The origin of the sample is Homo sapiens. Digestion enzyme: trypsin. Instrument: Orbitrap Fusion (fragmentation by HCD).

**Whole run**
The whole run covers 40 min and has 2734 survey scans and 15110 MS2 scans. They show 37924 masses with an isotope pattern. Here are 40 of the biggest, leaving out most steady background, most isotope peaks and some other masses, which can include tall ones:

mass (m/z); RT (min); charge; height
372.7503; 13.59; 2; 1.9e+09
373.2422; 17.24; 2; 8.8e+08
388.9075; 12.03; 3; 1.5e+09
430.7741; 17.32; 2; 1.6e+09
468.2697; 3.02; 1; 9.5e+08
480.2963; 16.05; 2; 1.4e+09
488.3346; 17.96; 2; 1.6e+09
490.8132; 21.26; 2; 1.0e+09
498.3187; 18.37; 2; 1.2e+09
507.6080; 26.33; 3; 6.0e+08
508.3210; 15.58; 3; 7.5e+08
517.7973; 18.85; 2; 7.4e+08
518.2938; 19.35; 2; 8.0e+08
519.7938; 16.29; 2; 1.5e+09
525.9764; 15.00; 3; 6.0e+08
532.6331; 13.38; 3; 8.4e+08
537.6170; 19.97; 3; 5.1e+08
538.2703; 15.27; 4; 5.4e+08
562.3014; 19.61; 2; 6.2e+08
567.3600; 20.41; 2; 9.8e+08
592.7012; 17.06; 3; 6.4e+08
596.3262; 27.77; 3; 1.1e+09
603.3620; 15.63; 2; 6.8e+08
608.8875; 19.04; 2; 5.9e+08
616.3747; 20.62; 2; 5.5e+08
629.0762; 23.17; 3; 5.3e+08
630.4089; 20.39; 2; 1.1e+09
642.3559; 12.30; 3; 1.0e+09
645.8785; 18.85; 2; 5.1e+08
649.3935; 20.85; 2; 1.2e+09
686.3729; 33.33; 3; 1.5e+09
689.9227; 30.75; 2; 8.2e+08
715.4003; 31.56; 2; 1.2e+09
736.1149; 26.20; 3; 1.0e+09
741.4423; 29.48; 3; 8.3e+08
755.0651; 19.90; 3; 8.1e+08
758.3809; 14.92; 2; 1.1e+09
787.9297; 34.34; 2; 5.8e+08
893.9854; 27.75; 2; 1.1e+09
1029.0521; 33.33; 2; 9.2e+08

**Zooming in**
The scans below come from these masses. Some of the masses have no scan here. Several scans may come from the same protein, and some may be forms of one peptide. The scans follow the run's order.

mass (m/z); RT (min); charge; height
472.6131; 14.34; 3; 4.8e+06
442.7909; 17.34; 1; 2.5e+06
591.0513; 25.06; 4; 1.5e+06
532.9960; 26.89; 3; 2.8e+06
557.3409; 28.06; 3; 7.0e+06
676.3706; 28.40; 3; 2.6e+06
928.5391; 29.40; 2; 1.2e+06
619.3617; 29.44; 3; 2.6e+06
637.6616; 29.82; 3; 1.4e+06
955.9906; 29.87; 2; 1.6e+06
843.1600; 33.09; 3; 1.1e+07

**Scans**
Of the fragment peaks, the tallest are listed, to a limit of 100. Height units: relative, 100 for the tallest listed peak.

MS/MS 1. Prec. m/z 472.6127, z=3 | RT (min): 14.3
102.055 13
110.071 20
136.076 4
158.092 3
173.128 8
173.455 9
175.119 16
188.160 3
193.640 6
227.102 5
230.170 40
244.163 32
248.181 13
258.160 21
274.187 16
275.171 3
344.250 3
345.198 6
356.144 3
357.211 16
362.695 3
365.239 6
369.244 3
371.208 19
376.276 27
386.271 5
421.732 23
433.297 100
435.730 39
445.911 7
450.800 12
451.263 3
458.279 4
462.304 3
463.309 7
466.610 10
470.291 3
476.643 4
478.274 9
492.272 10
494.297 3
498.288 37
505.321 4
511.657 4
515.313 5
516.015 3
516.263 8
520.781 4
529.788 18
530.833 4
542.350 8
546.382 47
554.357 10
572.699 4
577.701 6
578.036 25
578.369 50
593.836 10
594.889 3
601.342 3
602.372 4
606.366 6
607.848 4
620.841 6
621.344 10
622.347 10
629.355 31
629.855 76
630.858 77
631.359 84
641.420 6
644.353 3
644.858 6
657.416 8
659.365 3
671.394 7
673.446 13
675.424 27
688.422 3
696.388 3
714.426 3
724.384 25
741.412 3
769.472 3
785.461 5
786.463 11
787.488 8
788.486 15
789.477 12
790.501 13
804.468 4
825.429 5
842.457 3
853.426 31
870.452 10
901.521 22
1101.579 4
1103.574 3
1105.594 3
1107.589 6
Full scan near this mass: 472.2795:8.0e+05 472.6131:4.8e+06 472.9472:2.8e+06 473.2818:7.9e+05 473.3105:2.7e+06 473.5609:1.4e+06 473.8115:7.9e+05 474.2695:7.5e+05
Fragment ions:
376.28 y1 +K[+229.1629]
433.30 y2 +G
546.38 y3 +L
675.42 y4 +E
804.47 y5 +E
901.52 y6 +P
451.26 y6²⁺
386.27 b1 +[+229.1629]-R
193.64 b1²⁺
515.31 b2 +E
258.16 b2²⁺
741.41 b4 +PE
371.21 b4²⁺
870.45 b5 +E
435.73 b5²⁺
492.27 b6²⁺ +L
520.78 b7²⁺ +G
657.42 y4-H2O
786.46 y5-H2O
498.29 b2-NH3
724.38 b4-NH3
362.70 b4-NH3²⁺
853.43 b5-NH3
842.46 a5
466.61 parent-H2O³⁺
356.14 internal-EPE
102.06 E immonium
230.17 tag ion
Interpretation: [+229.1629]-REPEELGK[+229.1629] (99%)

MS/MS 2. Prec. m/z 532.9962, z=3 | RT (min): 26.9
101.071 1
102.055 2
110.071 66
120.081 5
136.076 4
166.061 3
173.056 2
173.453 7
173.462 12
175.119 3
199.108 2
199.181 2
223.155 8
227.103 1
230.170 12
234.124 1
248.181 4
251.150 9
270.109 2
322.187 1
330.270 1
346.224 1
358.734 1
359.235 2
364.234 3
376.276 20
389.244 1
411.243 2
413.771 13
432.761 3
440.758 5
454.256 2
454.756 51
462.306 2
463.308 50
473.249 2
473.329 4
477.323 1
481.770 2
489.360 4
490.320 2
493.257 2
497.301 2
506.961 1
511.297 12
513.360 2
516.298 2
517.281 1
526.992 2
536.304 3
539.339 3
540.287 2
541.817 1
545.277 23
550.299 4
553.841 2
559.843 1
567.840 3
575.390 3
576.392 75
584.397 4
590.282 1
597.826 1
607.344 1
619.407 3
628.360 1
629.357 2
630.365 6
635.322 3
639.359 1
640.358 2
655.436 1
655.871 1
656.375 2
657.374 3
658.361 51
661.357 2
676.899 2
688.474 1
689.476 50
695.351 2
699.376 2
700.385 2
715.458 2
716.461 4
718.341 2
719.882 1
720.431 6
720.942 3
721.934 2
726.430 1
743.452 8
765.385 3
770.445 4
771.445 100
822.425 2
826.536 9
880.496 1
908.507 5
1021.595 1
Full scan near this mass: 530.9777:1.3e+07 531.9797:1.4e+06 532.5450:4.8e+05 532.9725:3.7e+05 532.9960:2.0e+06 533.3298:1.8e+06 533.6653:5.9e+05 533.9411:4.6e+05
Fragment ions:
376.28 y1 +K[+229.1629]
463.31 y2 +S
576.39 y3 +I
689.48 y4 +L
826.54 y5 +H
413.77 y5²⁺
545.28 b3 +[+229.1629]-EGE
658.36 b4 +I
771.45 b5 +I
908.51 b6 +H
454.76 b6²⁺
1021.60 b7 +L
511.30 b7²⁺
567.84 b8²⁺ +I
223.16 y2-H2O²⁺
517.28 a3
630.37 a4
743.45 a5
526.99 parent-H2O³⁺
251.15 internal-IH
364.23 internal-IIH
102.06 E immonium
110.07 H immonium
230.17 tag ion
Interpretation: [+229.1629]-EGEIIHLISK[+229.1629] (99%)

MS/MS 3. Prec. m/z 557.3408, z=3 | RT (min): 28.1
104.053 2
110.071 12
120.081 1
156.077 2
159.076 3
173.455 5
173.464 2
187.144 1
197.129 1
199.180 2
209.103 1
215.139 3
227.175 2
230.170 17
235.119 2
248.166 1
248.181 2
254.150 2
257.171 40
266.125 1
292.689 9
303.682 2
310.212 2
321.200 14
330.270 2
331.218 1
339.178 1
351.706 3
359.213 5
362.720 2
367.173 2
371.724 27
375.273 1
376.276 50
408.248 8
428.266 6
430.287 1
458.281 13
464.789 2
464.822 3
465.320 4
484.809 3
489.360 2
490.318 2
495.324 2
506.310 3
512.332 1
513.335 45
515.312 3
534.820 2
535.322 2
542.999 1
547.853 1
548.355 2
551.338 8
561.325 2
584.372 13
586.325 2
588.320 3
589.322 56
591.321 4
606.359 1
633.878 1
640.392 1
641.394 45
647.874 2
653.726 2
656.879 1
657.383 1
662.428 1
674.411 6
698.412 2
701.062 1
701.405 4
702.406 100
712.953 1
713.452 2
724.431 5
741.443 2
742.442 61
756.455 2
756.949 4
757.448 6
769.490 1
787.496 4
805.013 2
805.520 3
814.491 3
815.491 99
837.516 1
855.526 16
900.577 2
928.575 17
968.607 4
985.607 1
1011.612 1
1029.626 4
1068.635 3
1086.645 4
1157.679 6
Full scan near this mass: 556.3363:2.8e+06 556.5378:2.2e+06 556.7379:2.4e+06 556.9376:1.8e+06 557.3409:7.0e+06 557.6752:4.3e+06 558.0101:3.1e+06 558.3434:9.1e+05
Fragment ions:
376.28 y1 +K[+229.1629]
513.34 y2 +H
257.17 y2²⁺
584.37 y3 +A
292.69 y3²⁺
641.39 y4 +G
321.20 y4²⁺
742.44 y5 +T
371.72 y5²⁺
855.53 y6 +I
428.27 y6²⁺
968.61 y7 +L
484.81 y7²⁺
359.21 b1 +[+229.1629]-E
458.28 b2 +V
589.32 b3 +M
702.41 b4 +I
815.49 b5 +L
928.58 b6 +I
1029.63 b7 +T
1086.65 b8 +G
1157.68 b9 +A
647.87 b10²⁺ +H
495.32 y2-H2O
724.43 y5-H2O
362.72 y5-H2O²⁺
837.52 y6-H2O
1011.61 b7-H2O
1068.64 b8-H2O
331.22 a1
430.29 a2
561.33 a3
674.41 a4
787.50 a5
900.58 a6
551.34 parent-H2O³⁺
159.08 internal-TG
187.14 internal-IT-CO
197.13 internal-IT-H2O
199.18 internal-IL-CO
209.10 internal-AH
215.14 internal-IT
227.18 internal-IL
266.13 internal-GAH
367.17 internal-TGAH
104.05 M immonium
110.07 H immonium
230.17 tag ion
Interpretation: [+229.1629]-EVMILITGAHK[+229.1629] (99%)

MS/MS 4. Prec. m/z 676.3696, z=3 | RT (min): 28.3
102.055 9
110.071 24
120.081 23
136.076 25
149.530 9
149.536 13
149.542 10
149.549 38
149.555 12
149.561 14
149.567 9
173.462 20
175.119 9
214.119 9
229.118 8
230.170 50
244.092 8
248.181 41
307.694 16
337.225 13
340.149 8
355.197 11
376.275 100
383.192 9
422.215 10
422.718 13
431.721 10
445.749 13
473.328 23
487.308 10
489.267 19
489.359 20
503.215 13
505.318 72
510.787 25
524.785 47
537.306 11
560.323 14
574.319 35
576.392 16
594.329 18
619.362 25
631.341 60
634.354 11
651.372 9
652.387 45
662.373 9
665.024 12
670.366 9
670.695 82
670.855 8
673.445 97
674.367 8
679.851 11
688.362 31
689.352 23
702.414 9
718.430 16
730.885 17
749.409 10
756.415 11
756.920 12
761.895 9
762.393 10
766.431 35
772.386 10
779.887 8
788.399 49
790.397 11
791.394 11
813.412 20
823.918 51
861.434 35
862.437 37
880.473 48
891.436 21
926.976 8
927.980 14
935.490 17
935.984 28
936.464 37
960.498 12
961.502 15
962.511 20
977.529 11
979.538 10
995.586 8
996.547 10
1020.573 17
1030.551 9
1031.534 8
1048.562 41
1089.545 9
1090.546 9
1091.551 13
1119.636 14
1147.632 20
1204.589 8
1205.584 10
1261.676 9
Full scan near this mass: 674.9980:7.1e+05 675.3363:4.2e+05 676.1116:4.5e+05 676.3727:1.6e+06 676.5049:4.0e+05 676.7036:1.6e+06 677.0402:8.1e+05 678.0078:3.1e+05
Fragment ions:
376.28 y1 +K[+229.1629]
505.32 y2 +E
652.39 y3 +F
766.43 y4 +N
880.47 y5 +N
979.54 y6 +V
307.69 b3²⁺ +[+229.1629]-LRD
445.75 b5²⁺ +FE
977.53 b6 +S
489.27 b6²⁺
1048.56 b7 +A
524.79 b7²⁺
1147.63 b8 +V
574.32 b8²⁺
1261.68 b9 +N
631.34 b9²⁺
688.36 b10²⁺ +N
761.90 b11²⁺ +F
487.31 y2-H2O
749.41 y4-NH3
962.51 y6-NH3
960.50 b6-NH3
1030.55 b7-H2O
1031.53 b7-NH3
679.85 b10-NH3²⁺
1020.57 a7
1119.64 a8
670.37 parent-H2O³⁺
670.70 parent-NH3³⁺
102.06 E immonium
120.08 F immonium
230.17 tag ion
762.39 b11²⁺+i
Interpretation: [+229.1629]-LRDFESAVNNFEK[+229.1629] (99%)

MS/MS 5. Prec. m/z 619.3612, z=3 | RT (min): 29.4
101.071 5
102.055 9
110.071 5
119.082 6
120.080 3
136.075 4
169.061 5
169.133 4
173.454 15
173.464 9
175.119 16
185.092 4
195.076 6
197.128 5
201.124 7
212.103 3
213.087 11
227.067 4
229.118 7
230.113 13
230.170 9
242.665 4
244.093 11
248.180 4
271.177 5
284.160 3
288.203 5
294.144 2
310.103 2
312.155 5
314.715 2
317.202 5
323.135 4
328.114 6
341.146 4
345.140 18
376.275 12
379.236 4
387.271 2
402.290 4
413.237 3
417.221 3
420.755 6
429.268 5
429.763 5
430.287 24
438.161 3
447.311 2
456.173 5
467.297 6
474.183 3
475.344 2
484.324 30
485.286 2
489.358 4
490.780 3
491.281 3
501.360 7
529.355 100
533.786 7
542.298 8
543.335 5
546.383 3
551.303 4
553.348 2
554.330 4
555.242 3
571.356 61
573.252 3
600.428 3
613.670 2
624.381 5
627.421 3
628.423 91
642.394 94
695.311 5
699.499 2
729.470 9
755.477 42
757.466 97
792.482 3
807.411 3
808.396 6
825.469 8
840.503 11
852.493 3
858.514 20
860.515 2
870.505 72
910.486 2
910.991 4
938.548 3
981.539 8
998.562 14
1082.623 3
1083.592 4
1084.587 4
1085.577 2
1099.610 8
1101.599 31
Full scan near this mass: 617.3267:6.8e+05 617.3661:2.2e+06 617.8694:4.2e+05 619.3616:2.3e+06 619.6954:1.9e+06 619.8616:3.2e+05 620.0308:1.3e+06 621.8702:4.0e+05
Fragment ions:
175.12 y1 +R
288.20 y2 +L
387.27 y3 +V
484.32 y4 +P
242.67 y4²⁺
571.36 y5 +S
642.39 y6 +A
755.48 y7 +L
870.51 y8 +D
998.56 y9 +Q
1099.61 y10 +T
317.20 b1 +[+229.1629]-S
430.29 b2 +L
529.36 b3 +V
628.42 b4 +V
757.47 b5 +E
858.51 b6 +T
1101.60 b8 +QD
271.18 y2-NH3
467.30 y4-NH3
553.35 y5-H2O
554.33 y5-NH3
624.38 y6-H2O
852.49 y8-H2O
981.54 y9-NH3
490.78 y9-H2O²⁺
840.50 b6-H2O
1083.59 b8-H2O
402.29 a2
501.36 a3
600.43 a4
729.47 a5
169.13 internal-PV-CO
185.09 internal-SP
197.13 internal-PV
201.12 internal-VE-CO
212.10 internal-TQ-H2O
229.12 internal-VE
230.11 internal-TQ
244.09 internal-QD
284.16 internal-SPV
345.14 internal-TQD
474.18 internal-ETQD
101.07 Q immonium
102.06 E immonium
230.17 tag ion
491.28 y9-H2O²⁺+i
1084.59 b8-H2O+i
Interpretation: [+229.1629]-SLVVETQDLASPVLR (99%)

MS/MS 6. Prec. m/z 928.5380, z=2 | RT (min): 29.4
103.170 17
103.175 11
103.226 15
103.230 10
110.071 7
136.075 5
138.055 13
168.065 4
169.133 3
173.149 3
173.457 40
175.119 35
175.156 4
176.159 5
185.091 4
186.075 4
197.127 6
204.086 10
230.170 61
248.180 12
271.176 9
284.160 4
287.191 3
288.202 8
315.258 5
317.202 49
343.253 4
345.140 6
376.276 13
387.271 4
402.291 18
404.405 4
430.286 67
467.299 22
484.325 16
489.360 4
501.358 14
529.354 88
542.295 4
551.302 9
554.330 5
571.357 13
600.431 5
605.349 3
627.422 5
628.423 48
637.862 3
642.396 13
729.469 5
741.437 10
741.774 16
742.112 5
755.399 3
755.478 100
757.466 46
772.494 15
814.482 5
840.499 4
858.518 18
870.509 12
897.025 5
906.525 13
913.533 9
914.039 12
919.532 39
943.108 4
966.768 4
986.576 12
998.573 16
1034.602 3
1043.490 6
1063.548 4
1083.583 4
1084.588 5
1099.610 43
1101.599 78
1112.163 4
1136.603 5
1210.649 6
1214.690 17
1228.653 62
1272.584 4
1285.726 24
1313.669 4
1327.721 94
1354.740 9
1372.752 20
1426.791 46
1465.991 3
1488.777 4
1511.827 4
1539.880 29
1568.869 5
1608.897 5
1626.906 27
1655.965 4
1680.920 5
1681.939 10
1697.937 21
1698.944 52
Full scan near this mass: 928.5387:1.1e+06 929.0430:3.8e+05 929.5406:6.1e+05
Same neutral mass as scan 5, at another charge and at about the same time. Recurring here: scan 5's y3, y4, y5, y6, y7, y8, y9 and y10.
Fragment ions:
175.12 y1 +R
288.20 y2 +L
387.27 y3 +V
484.33 y4 +P
571.36 y5 +S
642.40 y6 +A
755.48 y7 +L
870.51 y8 +D
998.57 y9 +Q
1099.61 y10 +T
1228.65 y11 +E
1327.72 y12 +V
1426.79 y13 +V
1539.88 y14 +L
317.20 b1 +[+229.1629]-S
430.29 b2 +L
529.35 b3 +V
628.42 b4 +V
757.47 b5 +E
858.52 b6 +T
986.58 b7 +Q
1101.60 b8 +D
1214.69 b9 +L
1285.73 b10 +A
1372.75 b11 +S
1568.87 b13 +PV
1681.94 b14 +L
271.18 y2-NH3
467.30 y4-NH3
554.33 y5-NH3
1210.65 y11-H2O
840.50 b6-H2O
1083.58 b8-H2O
1354.74 b11-H2O
402.29 a2
501.36 a3
600.43 a4
729.47 a5
919.53 parent-H2O²⁺
169.13 internal-PV-CO
185.09 internal-SP
197.13 internal-PV
284.16 internal-SPV
345.14 internal-TQD
230.17 tag ion
1084.59 b8-H2O+i
Interpretation: [+229.1629]-SLVVETQDLASPVLR (99%)

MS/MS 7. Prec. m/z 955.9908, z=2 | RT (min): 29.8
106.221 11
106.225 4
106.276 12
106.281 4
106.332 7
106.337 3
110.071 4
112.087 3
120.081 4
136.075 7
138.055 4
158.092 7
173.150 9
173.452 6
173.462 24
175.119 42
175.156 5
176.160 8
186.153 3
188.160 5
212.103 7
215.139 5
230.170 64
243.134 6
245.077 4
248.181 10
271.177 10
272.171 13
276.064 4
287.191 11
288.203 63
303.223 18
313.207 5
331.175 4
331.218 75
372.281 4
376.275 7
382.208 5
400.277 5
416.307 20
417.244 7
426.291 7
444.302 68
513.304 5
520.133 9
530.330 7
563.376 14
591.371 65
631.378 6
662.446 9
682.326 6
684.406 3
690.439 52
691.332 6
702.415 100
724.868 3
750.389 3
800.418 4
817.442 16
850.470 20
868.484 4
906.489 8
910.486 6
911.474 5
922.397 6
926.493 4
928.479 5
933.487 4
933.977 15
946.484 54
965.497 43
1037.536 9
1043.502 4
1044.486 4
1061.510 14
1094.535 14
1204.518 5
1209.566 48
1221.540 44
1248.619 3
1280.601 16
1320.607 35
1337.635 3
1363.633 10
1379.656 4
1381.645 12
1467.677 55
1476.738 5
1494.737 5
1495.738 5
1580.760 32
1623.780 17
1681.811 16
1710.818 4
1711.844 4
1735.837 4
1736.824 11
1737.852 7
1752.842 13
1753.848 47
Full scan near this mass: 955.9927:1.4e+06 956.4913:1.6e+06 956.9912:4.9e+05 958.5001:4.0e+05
Fragment ions:
175.12 y1 +R
288.20 y2 +L
417.24 y3 +E
530.33 y4 +L
631.38 y5 +T
702.42 y6 +A
817.44 y7 +D
946.48 y8 +E
1061.51 y9 +D
1221.54 y10 +C[+57.0215]
1320.61 y11 +V
1467.68 y12 +F
1580.76 y13 +I
331.22 b1 +[+229.1629]-T
444.30 b2 +I
591.37 b3 +F
690.44 b4 +V
850.47 b5 +C[+57.0215]
965.50 b6 +D
1094.54 b7 +E
1209.57 b8 +D
1280.60 b9 +A
1381.65 b10 +T
1494.74 b11 +L
1623.78 b12 +E
158.09 y1-NH3
271.18 y2-NH3
513.30 y4-NH3
684.41 y6-H2O
800.42 y7-NH3
928.48 y8-H2O
1043.50 y9-H2O
1044.49 y9-NH3
1204.52 y10-NH3
426.29 b2-H2O
1363.63 b10-H2O
303.22 a1
416.31 a2
563.38 a3
662.45 a4
215.14 internal-TL
243.13 internal-LE
245.08 internal-DE
276.06 internal-C[+57.0215]D
520.13 internal-C[+57.0215]DED
112.09 R-NH3 immonium
120.08 F immonium
230.17 tag ion
1495.74 b11+i
Interpretation: [+229.1629]-TIFVC[+57.0215]DEDATLELR (99%)

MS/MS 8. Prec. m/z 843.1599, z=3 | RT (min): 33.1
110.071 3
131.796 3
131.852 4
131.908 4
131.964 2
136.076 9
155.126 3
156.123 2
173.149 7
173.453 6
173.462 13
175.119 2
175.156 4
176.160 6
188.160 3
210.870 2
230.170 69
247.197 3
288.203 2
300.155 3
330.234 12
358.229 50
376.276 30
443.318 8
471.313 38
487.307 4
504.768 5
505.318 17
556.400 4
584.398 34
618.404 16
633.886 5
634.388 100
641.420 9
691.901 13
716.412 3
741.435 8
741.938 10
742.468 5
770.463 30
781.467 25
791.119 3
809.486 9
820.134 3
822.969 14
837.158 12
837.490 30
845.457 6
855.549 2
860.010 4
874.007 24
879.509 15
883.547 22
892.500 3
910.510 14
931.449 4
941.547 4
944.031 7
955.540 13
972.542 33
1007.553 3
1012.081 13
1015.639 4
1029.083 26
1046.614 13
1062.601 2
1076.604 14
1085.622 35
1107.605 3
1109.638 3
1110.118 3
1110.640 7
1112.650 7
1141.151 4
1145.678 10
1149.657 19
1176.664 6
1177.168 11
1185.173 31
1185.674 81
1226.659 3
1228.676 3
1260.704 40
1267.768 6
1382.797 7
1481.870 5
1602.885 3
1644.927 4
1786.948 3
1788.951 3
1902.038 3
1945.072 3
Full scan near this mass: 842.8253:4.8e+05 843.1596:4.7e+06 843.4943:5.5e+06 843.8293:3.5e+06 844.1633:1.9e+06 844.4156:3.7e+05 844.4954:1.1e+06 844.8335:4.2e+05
Fragment ions:
376.28 y1 +K[+229.1629]
505.32 y2 +E
618.40 y3 +L
781.47 y4 +Y
910.51 y5 +E
1267.77 y6 +K[+229.1629]
634.39 y6²⁺
1382.80 y7 +D
691.90 y7²⁺
1481.87 y8 +V
741.44 y8²⁺
1644.93 y9 +Y
822.97 y9²⁺
879.51 y10²⁺ +L
944.03 y11²⁺ +E
972.54 y12²⁺ +G
1029.08 y13²⁺ +L
1085.62 y14²⁺ +L
358.23 b1 +[+229.1629]-Q
471.31 b2 +L
584.40 b3 +L
641.42 b4 +G
770.46 b5 +E
883.55 b6 +L
1046.61 b7 +Y
1145.68 b8 +V
1260.70 b9 +D
809.49 b10²⁺ +K[+229.1629]
874.01 b11²⁺ +E
955.54 b12²⁺ +Y
1012.08 b13²⁺ +L
1076.60 b14²⁺ +E
487.31 y2-H2O
892.50 y5-H2O
330.23 a1
443.32 a2
556.40 a3
742.47 a5
855.55 a6
837.16 parent-H2O³⁺
837.49 parent-NH3³⁺
300.16 internal-LGE
136.08 Y immonium
230.17 tag ion
741.94 y8²⁺+i
Interpretation: [+229.1629]-QLLGELYVDK[+229.1629]EYLEK[+229.1629] (99%)

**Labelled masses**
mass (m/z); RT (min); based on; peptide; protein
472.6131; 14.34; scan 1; [+229.1629]-REPEELGK[+229.1629]; ODAD4
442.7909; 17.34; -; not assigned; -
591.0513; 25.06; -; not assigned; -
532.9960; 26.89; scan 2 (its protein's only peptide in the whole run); [+229.1629]-EGEIIHLISK[+229.1629]; CD2AP (rests on one peptide)
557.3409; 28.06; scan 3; [+229.1629]-EVMILITGAHK[+229.1629]; GNPDA2 (or a close relative)
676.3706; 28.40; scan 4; [+229.1629]-LRDFESAVNNFEK[+229.1629]; ODAD4
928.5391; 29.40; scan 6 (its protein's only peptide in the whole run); [+229.1629]-SLVVETQDLASPVLR; MDH1B (rests on one peptide)
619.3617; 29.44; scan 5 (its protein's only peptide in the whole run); [+229.1629]-SLVVETQDLASPVLR; MDH1B (rests on one peptide)
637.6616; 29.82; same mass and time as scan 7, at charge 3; [+229.1629]-TIFVC[+57.0215]DEDATLELR; GNPDA2
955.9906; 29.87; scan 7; [+229.1629]-TIFVC[+57.0215]DEDATLELR; GNPDA2
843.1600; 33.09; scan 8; [+229.1629]-QLLGELYVDK[+229.1629]EYLEK[+229.1629]; ODAD4

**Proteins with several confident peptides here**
- Scans 1, 4 and 8: 3 peptides of Outer dynein arm-docking complex subunit 4 (ODAD4, Q96NG3). These scans cover residues 189-203, 450-462 and 644-651 of its 672 residues.
- Scans 3 and 7: 2 peptides of Glucosamine-6-phosphate deaminase 2 (GNPDA2, Q8TDQ7). These scans cover residues 198-208 and 235-248 of its 276 residues. 1 of the peptides could also come from a close relative.